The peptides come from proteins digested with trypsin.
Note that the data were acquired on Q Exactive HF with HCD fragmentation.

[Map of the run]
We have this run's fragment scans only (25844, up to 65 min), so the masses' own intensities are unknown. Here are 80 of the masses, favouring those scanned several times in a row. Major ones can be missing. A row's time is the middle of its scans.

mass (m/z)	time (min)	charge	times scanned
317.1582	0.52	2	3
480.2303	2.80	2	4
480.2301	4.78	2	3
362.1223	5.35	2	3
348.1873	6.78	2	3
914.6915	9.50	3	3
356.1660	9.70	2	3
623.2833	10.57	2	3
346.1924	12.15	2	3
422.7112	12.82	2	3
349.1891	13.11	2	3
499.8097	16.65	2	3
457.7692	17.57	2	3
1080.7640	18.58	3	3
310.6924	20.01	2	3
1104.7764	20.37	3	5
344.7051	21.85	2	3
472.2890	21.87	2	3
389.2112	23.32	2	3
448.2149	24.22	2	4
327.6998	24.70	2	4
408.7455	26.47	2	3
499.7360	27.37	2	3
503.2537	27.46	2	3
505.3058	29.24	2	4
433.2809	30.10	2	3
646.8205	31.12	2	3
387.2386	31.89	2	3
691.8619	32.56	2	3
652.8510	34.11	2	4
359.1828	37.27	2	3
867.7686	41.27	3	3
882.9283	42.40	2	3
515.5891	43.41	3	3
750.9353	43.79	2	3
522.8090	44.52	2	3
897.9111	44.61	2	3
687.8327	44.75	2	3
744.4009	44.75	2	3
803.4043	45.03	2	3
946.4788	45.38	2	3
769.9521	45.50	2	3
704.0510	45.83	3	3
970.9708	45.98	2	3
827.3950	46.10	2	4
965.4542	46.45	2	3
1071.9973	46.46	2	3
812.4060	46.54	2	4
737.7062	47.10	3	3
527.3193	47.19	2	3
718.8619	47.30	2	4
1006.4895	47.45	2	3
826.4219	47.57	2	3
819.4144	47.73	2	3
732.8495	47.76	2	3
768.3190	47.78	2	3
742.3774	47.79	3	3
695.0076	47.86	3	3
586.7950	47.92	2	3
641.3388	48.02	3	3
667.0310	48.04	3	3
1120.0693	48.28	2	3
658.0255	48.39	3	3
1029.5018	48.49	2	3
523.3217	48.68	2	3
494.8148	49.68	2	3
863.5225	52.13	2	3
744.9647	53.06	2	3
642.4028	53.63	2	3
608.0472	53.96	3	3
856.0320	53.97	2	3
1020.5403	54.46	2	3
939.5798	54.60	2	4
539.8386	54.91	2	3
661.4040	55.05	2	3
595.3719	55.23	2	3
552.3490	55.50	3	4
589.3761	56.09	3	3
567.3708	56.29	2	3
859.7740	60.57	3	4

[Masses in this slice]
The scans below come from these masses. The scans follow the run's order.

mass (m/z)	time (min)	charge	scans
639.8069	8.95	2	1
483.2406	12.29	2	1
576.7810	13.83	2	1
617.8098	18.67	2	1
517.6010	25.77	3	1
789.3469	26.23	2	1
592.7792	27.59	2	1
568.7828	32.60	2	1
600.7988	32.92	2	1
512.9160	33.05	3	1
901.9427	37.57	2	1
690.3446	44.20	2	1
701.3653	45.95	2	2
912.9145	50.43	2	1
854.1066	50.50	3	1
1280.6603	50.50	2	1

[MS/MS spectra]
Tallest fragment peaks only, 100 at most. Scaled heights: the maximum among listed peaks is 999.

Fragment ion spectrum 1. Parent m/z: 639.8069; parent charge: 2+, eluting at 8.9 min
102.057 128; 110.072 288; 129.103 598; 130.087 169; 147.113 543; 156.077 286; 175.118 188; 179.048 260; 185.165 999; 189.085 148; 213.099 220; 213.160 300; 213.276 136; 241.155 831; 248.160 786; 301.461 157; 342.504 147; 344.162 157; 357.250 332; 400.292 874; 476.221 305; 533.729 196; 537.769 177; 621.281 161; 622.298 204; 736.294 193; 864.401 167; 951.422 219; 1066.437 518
Top hit: LVDSKDEEDTK (confidence 99%)
Identified fragments: a(2) = 185.165, y(2) = 248.160, y(1)-H2O = 129.103, y(1) = 147.113, y(9) = 1066.437, y(8) 2+ = 476.221, b(2) = 213.160, y(8) = 951.422, y(9) 2+ = 533.729, y(6) = 736.294, y(1)-NH3 = 130.087, y(7) = 864.401, y(5) = 621.281, imm. E = 102.057

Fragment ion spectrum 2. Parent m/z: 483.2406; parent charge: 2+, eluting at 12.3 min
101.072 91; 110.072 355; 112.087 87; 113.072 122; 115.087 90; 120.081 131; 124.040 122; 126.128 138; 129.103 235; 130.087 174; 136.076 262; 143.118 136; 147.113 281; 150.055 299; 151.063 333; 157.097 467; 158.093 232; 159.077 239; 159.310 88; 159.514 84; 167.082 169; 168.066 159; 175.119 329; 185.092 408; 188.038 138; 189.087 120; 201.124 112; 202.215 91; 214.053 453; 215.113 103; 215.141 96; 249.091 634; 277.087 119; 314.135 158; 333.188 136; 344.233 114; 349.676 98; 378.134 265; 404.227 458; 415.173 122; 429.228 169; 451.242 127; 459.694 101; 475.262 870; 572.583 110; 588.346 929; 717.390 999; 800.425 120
Top hit: TM[Oxidation]ELAATGR (confidence 99%)
Identified fragments: y(7) = 717.390, y(6) = 588.346, y(5) = 475.262, b(2) = 249.091, y(4) = 404.227, b(2)-CH4SO = 185.092, y(1) = 175.119, b(3) = 378.134, internal TG = 159.077, y(1)-NH3 = 158.093, b(3)-CH4SO = 314.135, y(3) = 333.188, precursor-CH4SO 2+ = 451.242, y(8)-CH4SO = 800.425, internal M[Oxidation]E = 277.087, y(2)-NH3 = 215.113, imm. R-NH3 = 112.087

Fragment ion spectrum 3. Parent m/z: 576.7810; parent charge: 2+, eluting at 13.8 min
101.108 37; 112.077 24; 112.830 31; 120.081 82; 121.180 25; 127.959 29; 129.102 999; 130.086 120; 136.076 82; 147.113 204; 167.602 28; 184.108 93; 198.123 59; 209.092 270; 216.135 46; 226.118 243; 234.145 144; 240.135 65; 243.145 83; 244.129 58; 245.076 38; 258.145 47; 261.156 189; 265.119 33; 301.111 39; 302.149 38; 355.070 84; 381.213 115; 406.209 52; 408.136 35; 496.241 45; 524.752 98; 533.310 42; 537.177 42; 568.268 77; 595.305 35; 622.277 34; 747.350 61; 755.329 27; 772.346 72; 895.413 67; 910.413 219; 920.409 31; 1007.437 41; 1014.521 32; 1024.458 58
Top hit: KENGEVDFSK (confidence 99%)
Identified fragments: y(1)-H2O = 129.102, y(1) = 147.113, y(2) = 234.145, y(1)-NH3 = 130.086, y(3) = 381.213, imm. F = 120.081, precursor-NH3 2+ = 568.268, b(7) = 772.346, y(8) = 895.413, b(2)-H2O = 240.135, y(9) = 1024.458, b(2) = 258.145, y(2)-H2O = 216.135, y(4) = 496.241, y(9)-NH3 = 1007.437, a(1) = 101.108, y(5) = 595.305

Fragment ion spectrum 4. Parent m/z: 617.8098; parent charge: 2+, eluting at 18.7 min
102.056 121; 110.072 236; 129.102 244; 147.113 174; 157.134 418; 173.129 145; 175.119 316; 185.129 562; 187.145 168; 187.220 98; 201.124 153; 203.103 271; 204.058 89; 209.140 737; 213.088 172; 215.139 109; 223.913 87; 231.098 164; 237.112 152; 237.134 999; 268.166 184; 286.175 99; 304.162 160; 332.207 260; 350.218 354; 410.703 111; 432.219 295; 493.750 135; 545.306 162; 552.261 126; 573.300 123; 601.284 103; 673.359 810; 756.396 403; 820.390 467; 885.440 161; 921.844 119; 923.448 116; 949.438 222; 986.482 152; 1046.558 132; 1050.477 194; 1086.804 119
Top hit: LATEM[Oxidation]GALQER (confidence 99%)
Identified fragments: y(6) = 673.359, b(2) = 185.129, y(7) = 820.390, a(2) = 157.134, y(7)-CH4SO = 756.396, y(1) = 175.119, y(3) = 432.219, y(8) = 949.438, y(9) = 1050.477, b(3)-H2O = 268.166, y(4) = 545.306, y(8)-CH4SO = 885.440, y(2) = 304.162, y(9)-CH4SO = 986.482, y(10)-H2O 2+ = 552.261, imm. E = 102.056, y(7) 2+ = 410.703, b(3) = 286.175

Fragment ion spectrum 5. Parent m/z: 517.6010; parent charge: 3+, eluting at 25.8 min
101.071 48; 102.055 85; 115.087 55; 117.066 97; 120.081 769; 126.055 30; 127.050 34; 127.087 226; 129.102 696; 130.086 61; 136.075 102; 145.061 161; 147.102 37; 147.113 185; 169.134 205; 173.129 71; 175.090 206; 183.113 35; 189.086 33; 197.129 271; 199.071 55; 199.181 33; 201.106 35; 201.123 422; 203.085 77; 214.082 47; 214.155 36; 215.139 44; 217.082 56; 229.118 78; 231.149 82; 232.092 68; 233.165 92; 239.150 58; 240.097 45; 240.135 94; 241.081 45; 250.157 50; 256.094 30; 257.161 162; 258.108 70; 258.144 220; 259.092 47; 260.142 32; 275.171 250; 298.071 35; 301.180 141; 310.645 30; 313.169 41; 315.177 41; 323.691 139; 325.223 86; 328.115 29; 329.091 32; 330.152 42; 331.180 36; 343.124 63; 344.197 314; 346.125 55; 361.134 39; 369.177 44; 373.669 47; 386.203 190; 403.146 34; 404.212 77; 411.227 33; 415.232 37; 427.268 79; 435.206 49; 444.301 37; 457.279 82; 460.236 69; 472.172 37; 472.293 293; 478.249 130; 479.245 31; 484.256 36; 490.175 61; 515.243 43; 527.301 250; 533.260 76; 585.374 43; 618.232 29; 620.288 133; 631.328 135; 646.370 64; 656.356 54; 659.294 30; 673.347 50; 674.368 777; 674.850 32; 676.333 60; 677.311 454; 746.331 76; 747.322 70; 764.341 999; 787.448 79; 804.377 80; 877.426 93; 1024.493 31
Top hit: AMKPVFISGSEEQK (confidence 99%)
Identified fragments: y(7) = 764.341, b(6) = 674.368, imm. F = 120.081, y(1)-H2O = 129.102, y(6) = 677.311, internal IS = 201.123, internal PVF = 344.197, internal KPVF = 472.293, internal PV = 197.129, y(2) = 275.171, b(5) = 527.301, y(2)-NH3 = 258.144, a(2) = 175.090, internal PV-CO = 169.134, y(3)-H2O = 386.203, y(1) = 147.113, y(2)-H2O = 257.161, internal SG = 145.061, y(5) = 620.288, internal SG-CO = 117.066, y(8) = 877.426, internal KPV = 325.223, imm. E = 102.055, internal PVFI = 457.279, b(7) = 787.448, b(2) = 203.085, y(3) = 404.212, y(4) = 533.260, y(7)-H2O = 746.331, internal IS-CO = 173.129, y(7)-NH3 = 747.322, internal EQ = 258.108, internal SGS = 232.092, a(6) = 646.370, y(1)-NH3 = 130.086, internal SE = 217.082, internal SE-H2O = 199.071, internal SEE = 346.125, b(6)-H2O = 656.356, imm. Q = 101.071, internal SGS-H2O = 214.082, internal EE = 259.092, y(7)-H2O 2+ = 373.669, internal EQ-H2O = 240.097, internal EE-H2O = 241.081, y(4)-H2O = 515.243, y(6)-H2O 2+ = 330.152, b(3)-H2O = 313.169, internal SGSE = 361.134, b(3) = 331.180, internal IS-H2O = 183.113, internal GSEE = 403.146, internal SG-H2O = 127.050, internal SE-CO = 189.086, internal MK = 260.142, y(9) = 1024.493, y(5) 2+ = 310.645, y(6)-H2O = 659.294, internal SEE-H2O = 328.115

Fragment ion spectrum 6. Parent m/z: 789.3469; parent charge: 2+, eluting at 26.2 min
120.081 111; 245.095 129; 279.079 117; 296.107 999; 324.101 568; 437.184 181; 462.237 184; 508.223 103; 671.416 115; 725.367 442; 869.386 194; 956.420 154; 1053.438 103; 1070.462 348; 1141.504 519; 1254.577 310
Top hit: C[Carbamidomethyl]YIANSGYTNVC[Carbamidomethyl]R (confidence 90%)
Identified fragments: a(2) = 296.107, b(2) = 324.101, y(10) = 1141.504, y(9) = 1070.462, y(11) = 1254.577, y(7) = 869.386, b(3) = 437.184, y(8) = 956.420, y(9)-NH3 = 1053.438, b(4) = 508.223

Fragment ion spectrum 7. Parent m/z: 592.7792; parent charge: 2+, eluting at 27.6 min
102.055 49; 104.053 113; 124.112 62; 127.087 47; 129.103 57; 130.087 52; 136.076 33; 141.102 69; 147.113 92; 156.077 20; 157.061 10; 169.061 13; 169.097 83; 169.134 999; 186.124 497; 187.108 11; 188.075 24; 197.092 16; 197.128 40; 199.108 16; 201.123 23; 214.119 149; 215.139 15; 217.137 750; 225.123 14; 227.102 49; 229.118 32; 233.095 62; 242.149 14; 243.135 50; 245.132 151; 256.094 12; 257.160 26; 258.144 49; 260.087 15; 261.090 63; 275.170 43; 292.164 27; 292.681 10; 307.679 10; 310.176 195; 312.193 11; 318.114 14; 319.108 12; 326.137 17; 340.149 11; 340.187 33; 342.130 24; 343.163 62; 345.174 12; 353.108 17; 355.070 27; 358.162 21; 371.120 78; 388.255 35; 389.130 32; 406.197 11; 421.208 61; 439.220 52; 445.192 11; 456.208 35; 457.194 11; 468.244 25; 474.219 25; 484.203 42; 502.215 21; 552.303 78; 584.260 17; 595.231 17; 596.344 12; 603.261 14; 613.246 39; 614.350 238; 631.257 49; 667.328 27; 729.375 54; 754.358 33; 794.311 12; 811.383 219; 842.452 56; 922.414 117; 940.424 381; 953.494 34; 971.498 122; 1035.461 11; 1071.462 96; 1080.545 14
Top hit: LMEGSDLEYK (confidence 99%)
Identified fragments: a(2) = 217.137, y(8) = 940.424, y(7) = 811.383, y(2) = 310.176, b(2) = 245.132, y(8)-H2O = 922.414, imm. M = 104.053, y(9) = 1071.462, y(1) = 147.113, y(4) = 552.303, y(3)-H2O = 421.208, y(1)-H2O = 129.103, y(3) = 439.220, y(1)-NH3 = 130.087, imm. E = 102.055, imm. Y = 136.076, y(6) = 754.358, internal EGSD = 389.130, y(5) = 667.328, y(2)-H2O = 292.164, internal DLE = 358.162, precursor-NH3 2+ = 584.260, internal GSD = 260.087, internal MEG = 318.114, y(7) 2+ = 406.197, internal DLE-H2O = 340.149, internal SDLE = 445.192

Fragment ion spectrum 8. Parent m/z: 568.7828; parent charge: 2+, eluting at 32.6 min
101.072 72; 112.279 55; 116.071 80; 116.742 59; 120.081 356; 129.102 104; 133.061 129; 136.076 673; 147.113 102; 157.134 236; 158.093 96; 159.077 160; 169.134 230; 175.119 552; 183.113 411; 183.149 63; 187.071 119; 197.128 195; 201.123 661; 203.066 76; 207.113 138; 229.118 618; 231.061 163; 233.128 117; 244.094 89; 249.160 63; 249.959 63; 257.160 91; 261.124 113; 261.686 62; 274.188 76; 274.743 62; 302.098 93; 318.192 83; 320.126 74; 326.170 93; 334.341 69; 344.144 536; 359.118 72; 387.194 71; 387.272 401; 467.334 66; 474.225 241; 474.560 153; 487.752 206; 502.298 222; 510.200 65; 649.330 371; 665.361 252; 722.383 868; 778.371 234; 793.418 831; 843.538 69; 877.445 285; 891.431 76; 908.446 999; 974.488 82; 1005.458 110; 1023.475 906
Top hit: LDDAGYDLVR (confidence 99%)
Identified fragments: y(8) = 908.446, y(9) = 1023.475, y(6) = 722.383, y(7) = 793.418, imm. Y = 136.076, a(2) = 201.123, b(2) = 229.118, y(1) = 175.119, b(3) = 344.144, y(3) = 387.272, y(5) = 665.361, y(4) = 502.298, internal DD = 231.061, internal DA-CO = 159.077, internal DA = 187.071, y(9)-H2O = 1005.458, y(1)-NH3 = 158.093, internal DDA = 302.098, y(2)-NH3 = 257.160, internal DAG = 244.094, y(2) = 274.188, internal DD-CO = 203.066, internal DDAG = 359.118

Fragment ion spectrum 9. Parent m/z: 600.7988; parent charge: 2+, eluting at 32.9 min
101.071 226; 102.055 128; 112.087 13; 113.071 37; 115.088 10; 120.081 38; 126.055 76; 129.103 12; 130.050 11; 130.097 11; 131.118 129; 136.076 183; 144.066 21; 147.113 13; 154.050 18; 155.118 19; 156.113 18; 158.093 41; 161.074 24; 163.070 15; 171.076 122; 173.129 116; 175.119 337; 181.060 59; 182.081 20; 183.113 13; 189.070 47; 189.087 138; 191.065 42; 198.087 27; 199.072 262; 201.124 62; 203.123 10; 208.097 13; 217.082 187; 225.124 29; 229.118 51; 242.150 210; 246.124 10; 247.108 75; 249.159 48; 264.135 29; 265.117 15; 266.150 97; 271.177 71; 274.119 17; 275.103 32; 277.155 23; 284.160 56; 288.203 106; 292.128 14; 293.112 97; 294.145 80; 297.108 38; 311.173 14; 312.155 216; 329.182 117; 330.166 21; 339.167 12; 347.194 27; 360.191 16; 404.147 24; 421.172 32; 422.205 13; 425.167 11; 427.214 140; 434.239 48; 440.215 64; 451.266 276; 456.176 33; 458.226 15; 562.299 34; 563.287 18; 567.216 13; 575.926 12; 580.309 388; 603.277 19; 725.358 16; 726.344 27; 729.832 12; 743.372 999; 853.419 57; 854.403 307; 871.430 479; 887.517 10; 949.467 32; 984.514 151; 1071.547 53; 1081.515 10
Top hit: ESLQYEYIR (confidence 99%)
Identified fragments: y(5) = 743.372, y(6) = 871.430, y(4) = 580.309, y(1) = 175.119, y(6)-NH3 = 854.403, y(3) = 451.266, b(2)-H2O = 199.072, imm. Q = 101.071, b(3)-H2O = 312.155, internal LQ = 242.150, b(2) = 217.082, imm. Y = 136.076, y(7) = 984.514, y(6)-H2O 2+ = 427.214, a(2) = 189.087, a(1) = 102.055, internal SLQ = 329.182, internal SL-CO = 173.129, y(2) = 288.203, internal YE = 293.112, y(2)-NH3 = 271.177, b(4)-H2O = 440.215, internal SL = 201.124, y(6)-H2O = 853.419, y(8) = 1071.547, y(3)-NH3 = 434.239, internal YI-CO = 249.159, y(1)-NH3 = 158.093, y(4)-H2O = 562.299, internal YEY = 456.176, internal YE-H2O = 275.103, internal QYE = 421.172, internal QY-CO = 264.135, y(5)-NH3 = 726.344, internal YI = 277.155, b(3) = 330.166, b(5)-H2O = 603.277, y(4)-NH3 = 563.287, y(5)-H2O = 725.358, internal YE-CO = 265.117, b(4) = 458.226, internal SLQ-H2O = 311.173, internal QY = 292.128, imm. R-NH3 = 112.087, internal SL-H2O = 183.113

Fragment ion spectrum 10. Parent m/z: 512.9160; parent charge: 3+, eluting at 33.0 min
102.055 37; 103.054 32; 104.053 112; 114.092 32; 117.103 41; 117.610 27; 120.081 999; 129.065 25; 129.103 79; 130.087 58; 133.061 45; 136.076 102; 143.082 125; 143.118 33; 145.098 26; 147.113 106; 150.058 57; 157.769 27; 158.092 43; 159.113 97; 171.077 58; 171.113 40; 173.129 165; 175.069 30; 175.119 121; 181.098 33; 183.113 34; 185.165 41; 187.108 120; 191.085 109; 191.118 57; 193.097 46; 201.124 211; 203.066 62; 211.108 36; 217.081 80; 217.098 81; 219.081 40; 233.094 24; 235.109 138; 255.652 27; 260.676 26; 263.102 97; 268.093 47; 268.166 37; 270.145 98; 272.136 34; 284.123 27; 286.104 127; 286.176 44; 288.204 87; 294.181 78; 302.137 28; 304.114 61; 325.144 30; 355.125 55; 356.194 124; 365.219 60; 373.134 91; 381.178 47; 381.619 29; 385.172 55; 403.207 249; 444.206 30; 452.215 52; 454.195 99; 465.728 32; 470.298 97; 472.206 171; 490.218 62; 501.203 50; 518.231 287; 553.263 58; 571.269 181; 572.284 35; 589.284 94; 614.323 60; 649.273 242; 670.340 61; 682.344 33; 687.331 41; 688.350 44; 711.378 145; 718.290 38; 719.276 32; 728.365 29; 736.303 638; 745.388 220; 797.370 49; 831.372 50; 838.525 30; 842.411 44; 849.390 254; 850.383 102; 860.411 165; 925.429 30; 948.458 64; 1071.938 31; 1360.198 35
Top hit: VSDTSVVLSMDNNR (confidence 99%)
Identified fragments: y(6) = 736.303, y(4) = 518.231, y(7) = 849.390, y(3) = 403.207, y(5) = 649.273, b(6)-H2O = 571.269, b(5)-H2O = 472.206, internal SDT-H2O = 286.104, y(1) = 175.119, b(2) = 187.108, imm. M = 104.053, a(2) = 159.113, b(6) = 589.284, y(8) = 948.458, b(5) = 490.218, internal SDT = 304.114, b(7)-H2O = 670.340, b(4)-H2O = 385.172, y(7)-H2O = 831.372, y(4)-NH3 = 501.203, internal SVV = 286.176, b(7) = 688.350, y(1)-NH3 = 158.092, y(6)-H2O = 718.290, internal SVV-H2O = 268.166, y(2)-NH3 = 272.136, y(6)-NH3 = 719.276, y(8)-H2O 2+ = 465.728, y(5) 2+ = 325.144, b(3) = 302.137, b(3)-H2O = 284.123

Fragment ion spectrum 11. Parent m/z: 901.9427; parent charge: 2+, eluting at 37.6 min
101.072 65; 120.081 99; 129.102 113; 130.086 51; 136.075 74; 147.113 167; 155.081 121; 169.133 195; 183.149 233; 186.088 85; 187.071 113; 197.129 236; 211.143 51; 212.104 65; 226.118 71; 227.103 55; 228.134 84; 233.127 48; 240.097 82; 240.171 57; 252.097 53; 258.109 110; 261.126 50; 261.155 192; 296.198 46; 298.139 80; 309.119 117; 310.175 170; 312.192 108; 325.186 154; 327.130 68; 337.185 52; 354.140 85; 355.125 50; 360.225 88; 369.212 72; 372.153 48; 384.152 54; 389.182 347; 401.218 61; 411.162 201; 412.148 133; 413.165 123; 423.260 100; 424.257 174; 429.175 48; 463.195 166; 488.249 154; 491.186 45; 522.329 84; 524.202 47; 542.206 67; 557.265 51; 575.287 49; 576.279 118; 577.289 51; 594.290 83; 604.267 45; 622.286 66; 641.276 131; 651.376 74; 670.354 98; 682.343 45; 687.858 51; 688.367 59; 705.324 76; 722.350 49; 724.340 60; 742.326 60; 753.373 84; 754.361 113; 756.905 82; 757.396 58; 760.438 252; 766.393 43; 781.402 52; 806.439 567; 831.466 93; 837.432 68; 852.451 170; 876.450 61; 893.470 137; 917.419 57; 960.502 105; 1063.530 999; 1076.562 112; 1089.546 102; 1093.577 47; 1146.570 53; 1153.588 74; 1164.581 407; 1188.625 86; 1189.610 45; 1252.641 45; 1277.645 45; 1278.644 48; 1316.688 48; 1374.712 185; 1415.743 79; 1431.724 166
Top hit: EGANGPITPEADEVLYK (confidence 99%)
Identified fragments: y(9) = 1063.530, y(10) = 1164.581, b(5)-H2O = 411.162, y(12) = 1374.712, y(2) = 310.175, y(1) = 147.113, y(13) = 1431.724, b(5)-NH3 = 412.148, internal PEADEV = 641.276, internal PEAD = 413.165, y(1)-H2O = 129.102, b(2) = 187.071, b(3) = 258.109, internal PIT = 312.192, y(3) = 423.260, b(4)-H2O = 354.140, y(4) = 522.329, b(3)-H2O = 240.097, internal PEA = 298.139, y(5) = 651.376, imm. Y = 136.075, internal GPIT = 369.212, y(7) = 837.432, internal PEADE = 542.206, b(7)-NH3 = 622.286, y(10)-H2O = 1146.570, y(12) 2+ = 687.858, y(1)-NH3 = 130.086, b(4)-NH3 = 355.125, b(8)-H2O = 722.350, b(5) = 429.175, b(4) = 372.153, y(11) iso1 = 1278.644, y(11) = 1277.645, y(6) = 766.393

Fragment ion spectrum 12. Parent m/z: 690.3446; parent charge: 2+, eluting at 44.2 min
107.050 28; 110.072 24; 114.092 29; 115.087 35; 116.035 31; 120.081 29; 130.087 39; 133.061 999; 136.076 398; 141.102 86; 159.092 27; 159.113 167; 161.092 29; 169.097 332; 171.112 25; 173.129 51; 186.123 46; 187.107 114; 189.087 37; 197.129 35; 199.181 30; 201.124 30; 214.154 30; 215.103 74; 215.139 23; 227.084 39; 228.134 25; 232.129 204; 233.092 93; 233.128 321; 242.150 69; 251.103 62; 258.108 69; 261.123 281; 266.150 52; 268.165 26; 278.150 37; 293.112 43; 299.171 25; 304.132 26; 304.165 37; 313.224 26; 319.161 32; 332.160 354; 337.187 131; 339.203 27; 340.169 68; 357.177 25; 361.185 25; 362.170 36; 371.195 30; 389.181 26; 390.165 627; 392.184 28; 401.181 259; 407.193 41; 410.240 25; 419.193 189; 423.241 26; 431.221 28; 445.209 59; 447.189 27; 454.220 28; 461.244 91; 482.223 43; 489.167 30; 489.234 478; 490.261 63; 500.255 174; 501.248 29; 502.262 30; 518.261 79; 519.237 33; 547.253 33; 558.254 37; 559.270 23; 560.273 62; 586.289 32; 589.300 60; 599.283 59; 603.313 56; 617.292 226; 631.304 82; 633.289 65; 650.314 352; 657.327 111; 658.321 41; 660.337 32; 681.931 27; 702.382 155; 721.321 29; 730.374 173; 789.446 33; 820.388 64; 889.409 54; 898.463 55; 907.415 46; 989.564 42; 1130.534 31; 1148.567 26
Top hit: AGIPYEVPAYSVN (confidence 99%)
Identified fragments: y(1) = 133.061, internal PYE = 390.165, internal PYEV = 489.234, imm. Y = 136.076, internal PAY = 332.160, y(6) = 650.314, y(2) = 232.129, internal PAYS = 419.193, b(7) = 730.374, a(7) = 702.382, internal PYEVPA = 657.327, b(6) = 631.304, internal PAYSV = 518.261, y(2)-NH3 = 215.103, b(3) = 242.150, y(6)-NH3 = 633.289, a(6) = 603.313, b(9) = 898.463, y(4) = 482.223, y(3) = 319.161, internal PYEVP = 586.289, y(1)-NH3 = 116.035, b(11)-H2O = 1130.534, b(5) = 502.262, a(3) = 214.154, internal YEV = 392.184, b(4) = 339.203, b(11) = 1148.567, internal GIP = 268.165

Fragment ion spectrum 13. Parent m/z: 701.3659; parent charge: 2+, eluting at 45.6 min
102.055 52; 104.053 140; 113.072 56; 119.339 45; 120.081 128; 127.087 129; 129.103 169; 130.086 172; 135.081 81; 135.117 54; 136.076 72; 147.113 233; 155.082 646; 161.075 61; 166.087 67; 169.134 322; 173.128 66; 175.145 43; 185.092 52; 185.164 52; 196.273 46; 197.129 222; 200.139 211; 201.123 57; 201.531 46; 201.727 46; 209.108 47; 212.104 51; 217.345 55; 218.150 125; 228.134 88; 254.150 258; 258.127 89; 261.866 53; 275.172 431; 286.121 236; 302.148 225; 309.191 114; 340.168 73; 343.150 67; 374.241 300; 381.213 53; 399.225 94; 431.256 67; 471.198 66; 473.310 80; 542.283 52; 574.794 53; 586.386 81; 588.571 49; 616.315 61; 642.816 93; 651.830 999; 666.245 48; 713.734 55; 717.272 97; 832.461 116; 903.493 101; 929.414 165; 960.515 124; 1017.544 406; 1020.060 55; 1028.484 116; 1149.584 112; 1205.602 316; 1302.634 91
Top hit: VPGMGGAMDLVVGAK (confidence 99%)
Identified fragments: y(14) 2+ = 651.830, internal PG = 155.082, y(3) = 275.172, y(11) = 1017.544, a(2) = 169.134, y(13) = 1205.602, y(4) = 374.241, b(3) = 254.150, internal PGM = 286.121, y(1) = 147.113, b(2) = 197.129, y(2)-H2O = 200.139, y(1)-NH3 = 130.086, y(1)-H2O = 129.103, b(10) = 929.414, imm. M = 104.053, internal PG-CO = 127.087, y(2) = 218.150, y(10) = 960.515, y(8) = 832.461, b(11) = 1028.484, y(9) = 903.493, y(14)-H2O 2+ = 642.816, internal VGA = 228.134, y(6) = 586.386, y(5) = 473.310, y(2)-NH3 = 201.123, y(12) 2+ = 574.794

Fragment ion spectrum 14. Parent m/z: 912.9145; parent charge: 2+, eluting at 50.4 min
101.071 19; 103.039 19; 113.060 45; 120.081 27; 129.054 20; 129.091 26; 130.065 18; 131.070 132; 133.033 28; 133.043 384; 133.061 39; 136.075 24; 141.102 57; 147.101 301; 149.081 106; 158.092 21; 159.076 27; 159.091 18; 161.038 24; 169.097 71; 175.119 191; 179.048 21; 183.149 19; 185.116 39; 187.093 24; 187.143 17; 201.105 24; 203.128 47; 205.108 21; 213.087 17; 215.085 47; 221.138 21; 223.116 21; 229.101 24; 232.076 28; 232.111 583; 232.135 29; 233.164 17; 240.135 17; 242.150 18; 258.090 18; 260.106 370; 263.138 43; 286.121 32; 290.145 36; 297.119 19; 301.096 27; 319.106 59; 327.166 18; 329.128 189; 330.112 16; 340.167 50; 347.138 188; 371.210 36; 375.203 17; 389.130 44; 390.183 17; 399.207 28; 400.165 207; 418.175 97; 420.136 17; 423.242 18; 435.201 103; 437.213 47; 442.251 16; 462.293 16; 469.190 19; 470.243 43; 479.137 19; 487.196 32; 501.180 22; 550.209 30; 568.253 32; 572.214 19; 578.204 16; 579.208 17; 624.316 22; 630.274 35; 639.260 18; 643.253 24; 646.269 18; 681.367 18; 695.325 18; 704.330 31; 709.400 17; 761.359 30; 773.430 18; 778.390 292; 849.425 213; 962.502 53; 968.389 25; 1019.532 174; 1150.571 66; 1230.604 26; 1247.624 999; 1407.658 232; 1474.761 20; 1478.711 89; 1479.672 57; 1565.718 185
Top hit: C[Carbamidomethyl]VSAC[Carbamidomethyl]PMGLAPLMFDR (confidence 99%)
Identified fragments: y(11) = 1247.624, a(2) = 232.111, a(1) = 133.043, b(2) = 260.106, y(6) = 778.390, y(12) = 1407.658, y(7) = 849.425, b(4)-H2O = 400.165, y(1) = 175.119, b(3)-H2O = 329.128, b(3) = 347.138, y(14) = 1565.718, y(9) = 1019.532, b(4) = 418.175, internal AP = 169.097, y(10) = 1150.571, internal SAC[Carbamidomethyl] = 319.106, internal AP-CO = 141.102, y(8) = 962.502, y(3) = 437.213, internal C[Carbamidomethyl]PM = 389.130, internal PMGLA = 470.243, y(2) = 290.145, y(4) = 568.253, internal PMG = 286.121, y(12) 2+ = 704.330, y(6)-NH3 = 761.359, a(5) = 550.209, internal AC[Carbamidomethyl] = 232.076, internal PMGL = 399.207, internal SAC[Carbamidomethyl]-H2O = 301.096, imm. F = 120.081, internal SA = 159.076, y(11)-NH3 = 1230.604, internal PM-CO = 201.105, internal PM = 229.101, y(11) 2+ = 624.316, y(1)-NH3 = 158.092, internal C[Carbamidomethyl]P = 258.090, internal GLA = 242.150, y(12)-H2O 2+ = 695.325, a(4) = 390.183, b(5) = 578.204

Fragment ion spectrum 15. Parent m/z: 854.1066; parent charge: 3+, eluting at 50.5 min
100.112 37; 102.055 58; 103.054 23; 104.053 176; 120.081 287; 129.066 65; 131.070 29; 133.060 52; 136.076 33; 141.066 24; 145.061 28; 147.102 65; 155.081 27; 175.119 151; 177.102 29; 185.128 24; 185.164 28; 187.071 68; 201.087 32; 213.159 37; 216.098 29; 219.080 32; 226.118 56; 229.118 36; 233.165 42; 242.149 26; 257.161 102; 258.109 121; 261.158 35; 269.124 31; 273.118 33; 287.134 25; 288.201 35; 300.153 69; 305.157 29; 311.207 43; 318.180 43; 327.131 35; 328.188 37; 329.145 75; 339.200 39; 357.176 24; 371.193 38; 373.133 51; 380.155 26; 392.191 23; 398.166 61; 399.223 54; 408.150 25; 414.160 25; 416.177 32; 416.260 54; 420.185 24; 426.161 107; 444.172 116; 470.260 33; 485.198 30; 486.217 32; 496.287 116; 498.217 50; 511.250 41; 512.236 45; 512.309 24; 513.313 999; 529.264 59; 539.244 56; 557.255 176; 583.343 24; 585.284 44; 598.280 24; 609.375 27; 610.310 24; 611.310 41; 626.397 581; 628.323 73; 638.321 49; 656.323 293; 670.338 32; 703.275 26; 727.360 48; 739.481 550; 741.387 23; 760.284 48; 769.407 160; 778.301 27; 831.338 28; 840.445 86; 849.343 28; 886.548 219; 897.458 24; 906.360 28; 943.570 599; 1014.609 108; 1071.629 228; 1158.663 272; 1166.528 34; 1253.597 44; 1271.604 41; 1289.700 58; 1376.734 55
Top hit: AGEADLVIAGGTESMSGAGFILPGAIR (confidence 99%)
Identified fragments: y(5) = 513.313, y(9) = 943.570, y(6) = 626.397, y(7) = 739.481, b(7) = 656.323, imm. F = 120.081, y(12) = 1158.663, y(11) = 1071.629, y(8) = 886.548, imm. M = 104.053, b(6) = 557.255, b(8) = 769.407, y(1) = 175.119, b(3) = 258.109, b(5) = 444.172, y(5)-NH3 = 496.287, y(10) = 1014.609, b(5)-H2O = 426.161, y(5) 2+ = 257.161, b(9) = 840.445, b(4) = 329.145, internal ADL = 300.153, internal GE = 187.071, b(2) = 129.066, a(6) = 529.264, y(13) = 1289.700, imm. E = 102.055, b(6)-H2O = 539.244, internal PGA = 226.118, y(14) = 1376.734, y(4) = 416.260, internal ADLV = 399.223, internal GEAD = 373.133, b(14)-H2O = 1253.597, internal GFI = 318.180, internal FI-CO = 233.165, b(14) = 1271.604, internal LPGA = 339.200, internal DLV = 328.188, internal LV = 213.159, internal DL = 229.118, internal FI = 261.158, y(2) = 288.201, internal SGAG = 273.118, a(5) = 416.177, internal EA = 201.087, internal SM = 219.080, internal GGT = 216.098, internal SG = 145.061, internal LV-CO = 185.164, y(6)-NH3 = 609.375, internal PG = 155.081, internal IAG = 242.149, internal AGGT = 287.134, internal IA = 185.128, b(10) = 897.458

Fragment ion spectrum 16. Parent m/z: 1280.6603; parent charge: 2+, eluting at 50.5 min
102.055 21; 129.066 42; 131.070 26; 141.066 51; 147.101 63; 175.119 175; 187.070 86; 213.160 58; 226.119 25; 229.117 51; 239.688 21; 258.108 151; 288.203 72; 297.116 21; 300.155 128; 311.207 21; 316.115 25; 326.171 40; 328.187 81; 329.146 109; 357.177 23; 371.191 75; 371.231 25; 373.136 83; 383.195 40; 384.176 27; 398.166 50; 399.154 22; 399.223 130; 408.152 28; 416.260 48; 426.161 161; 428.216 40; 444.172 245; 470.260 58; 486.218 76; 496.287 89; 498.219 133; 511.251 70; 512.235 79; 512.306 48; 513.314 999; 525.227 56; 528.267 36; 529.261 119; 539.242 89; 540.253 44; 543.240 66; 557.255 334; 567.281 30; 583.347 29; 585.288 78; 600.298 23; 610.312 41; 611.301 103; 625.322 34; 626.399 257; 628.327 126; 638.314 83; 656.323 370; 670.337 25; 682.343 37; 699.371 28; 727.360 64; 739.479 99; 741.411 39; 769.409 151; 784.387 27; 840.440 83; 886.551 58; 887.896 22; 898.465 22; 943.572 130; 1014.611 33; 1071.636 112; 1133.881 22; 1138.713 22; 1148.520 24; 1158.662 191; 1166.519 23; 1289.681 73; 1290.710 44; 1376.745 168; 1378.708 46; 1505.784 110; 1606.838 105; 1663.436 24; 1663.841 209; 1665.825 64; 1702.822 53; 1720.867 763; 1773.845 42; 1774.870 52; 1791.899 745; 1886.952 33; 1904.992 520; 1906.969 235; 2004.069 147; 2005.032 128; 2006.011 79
The same neutral mass as scan 15, in a different charge state and at about the same time. The peaks in common include that scan's y(6), y(7), y(8), y(9), y(10), y(11), y(12) and y(14).
Top hit: AGEADLVIAGGTESMSGAGFILPGAIR (confidence 99%)
Identified fragments: y(5) = 513.314, y(18) = 1720.867, y(19) = 1791.899, y(20) = 1904.992, b(7) = 656.323, b(6) = 557.255, y(6) = 626.399, b(5) = 444.172, y(17) = 1663.841, y(12) = 1158.662, y(1) = 175.119, y(14) = 1376.745, b(5)-H2O = 426.161, b(3) = 258.108, b(8) = 769.409, y(21) = 2004.069, internal ADLV = 399.223, y(9) = 943.572, internal ADL = 300.155, a(7) = 628.327, a(6) = 529.261, y(11) = 1071.636, y(15) = 1505.784, b(4) = 329.146, y(16) = 1606.838, y(7) = 739.479, y(5)-NH3 = 496.287, b(6)-H2O = 539.242, internal GE = 187.070, b(7)-H2O = 638.314, internal GEAD = 373.136, b(9) = 840.440, internal DLV = 328.187, y(2) = 288.203, internal LV = 213.160, y(8) = 886.551, y(19)-NH3 = 1774.870, internal DL = 229.117, y(4) = 416.260, b(2) = 129.066, a(8) = 741.411, y(10) = 1014.611, internal PGA = 226.119, internal EAD = 316.115, imm. E = 102.055

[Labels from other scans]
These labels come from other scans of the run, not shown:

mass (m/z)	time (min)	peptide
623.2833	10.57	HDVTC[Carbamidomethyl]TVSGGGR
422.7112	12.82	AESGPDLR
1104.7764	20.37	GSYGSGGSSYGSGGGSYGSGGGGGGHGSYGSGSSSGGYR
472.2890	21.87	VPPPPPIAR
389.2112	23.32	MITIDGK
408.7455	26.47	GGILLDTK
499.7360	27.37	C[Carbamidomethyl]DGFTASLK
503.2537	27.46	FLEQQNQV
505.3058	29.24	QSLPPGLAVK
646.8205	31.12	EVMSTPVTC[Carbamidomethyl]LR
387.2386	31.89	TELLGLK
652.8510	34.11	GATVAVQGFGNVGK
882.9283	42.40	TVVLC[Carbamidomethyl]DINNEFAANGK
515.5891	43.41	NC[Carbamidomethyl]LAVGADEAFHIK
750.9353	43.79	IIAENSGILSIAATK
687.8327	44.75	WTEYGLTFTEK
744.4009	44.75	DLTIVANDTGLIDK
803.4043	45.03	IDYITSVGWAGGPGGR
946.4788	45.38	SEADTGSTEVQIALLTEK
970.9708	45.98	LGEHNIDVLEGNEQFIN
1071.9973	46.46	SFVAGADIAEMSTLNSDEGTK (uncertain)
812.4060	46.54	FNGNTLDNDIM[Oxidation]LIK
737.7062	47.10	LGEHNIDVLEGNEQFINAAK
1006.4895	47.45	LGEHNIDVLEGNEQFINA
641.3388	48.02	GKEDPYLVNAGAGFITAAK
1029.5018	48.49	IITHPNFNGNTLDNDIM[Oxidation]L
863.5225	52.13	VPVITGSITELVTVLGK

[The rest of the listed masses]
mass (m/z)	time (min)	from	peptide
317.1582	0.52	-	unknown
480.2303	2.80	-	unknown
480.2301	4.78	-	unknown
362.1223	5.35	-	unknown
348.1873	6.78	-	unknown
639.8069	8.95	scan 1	LVDSKDEEDTK
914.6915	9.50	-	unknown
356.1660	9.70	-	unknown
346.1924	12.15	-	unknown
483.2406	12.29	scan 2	TM[Oxidation]ELAATGR
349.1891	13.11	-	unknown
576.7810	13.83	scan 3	KENGEVDFSK
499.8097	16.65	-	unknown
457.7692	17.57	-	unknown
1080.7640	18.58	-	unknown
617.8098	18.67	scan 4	LATEM[Oxidation]GALQER
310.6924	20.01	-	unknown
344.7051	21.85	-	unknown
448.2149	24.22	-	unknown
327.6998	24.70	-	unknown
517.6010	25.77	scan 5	AMKPVFISGSEEQK
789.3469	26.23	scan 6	C[Carbamidomethyl]YIANSGYTNVC[Carbamidomethyl]R
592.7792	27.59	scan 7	LMEGSDLEYK
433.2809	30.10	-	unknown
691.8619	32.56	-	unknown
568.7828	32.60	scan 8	LDDAGYDLVR
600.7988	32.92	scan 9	ESLQYEYIR
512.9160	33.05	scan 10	VSDTSVVLSMDNNR
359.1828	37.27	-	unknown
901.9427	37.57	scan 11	EGANGPITPEADEVLYK
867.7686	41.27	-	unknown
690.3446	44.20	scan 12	AGIPYEVPAYSVN
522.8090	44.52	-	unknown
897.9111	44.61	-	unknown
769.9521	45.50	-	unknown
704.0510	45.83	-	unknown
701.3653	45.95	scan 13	VPGMGGAMDLVVGAK
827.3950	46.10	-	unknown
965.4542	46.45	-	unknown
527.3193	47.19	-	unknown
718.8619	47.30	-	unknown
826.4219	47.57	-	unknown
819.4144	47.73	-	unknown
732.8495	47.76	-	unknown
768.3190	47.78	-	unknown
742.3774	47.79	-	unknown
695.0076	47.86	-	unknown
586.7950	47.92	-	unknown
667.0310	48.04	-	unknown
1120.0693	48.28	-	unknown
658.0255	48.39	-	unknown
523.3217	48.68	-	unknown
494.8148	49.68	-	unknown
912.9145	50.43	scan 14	C[Carbamidomethyl]VSAC[Carbamidomethyl]PMGLAPLMFDR
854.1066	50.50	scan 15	AGEADLVIAGGTESMSGAGFILPGAIR
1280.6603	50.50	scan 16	AGEADLVIAGGTESMSGAGFILPGAIR
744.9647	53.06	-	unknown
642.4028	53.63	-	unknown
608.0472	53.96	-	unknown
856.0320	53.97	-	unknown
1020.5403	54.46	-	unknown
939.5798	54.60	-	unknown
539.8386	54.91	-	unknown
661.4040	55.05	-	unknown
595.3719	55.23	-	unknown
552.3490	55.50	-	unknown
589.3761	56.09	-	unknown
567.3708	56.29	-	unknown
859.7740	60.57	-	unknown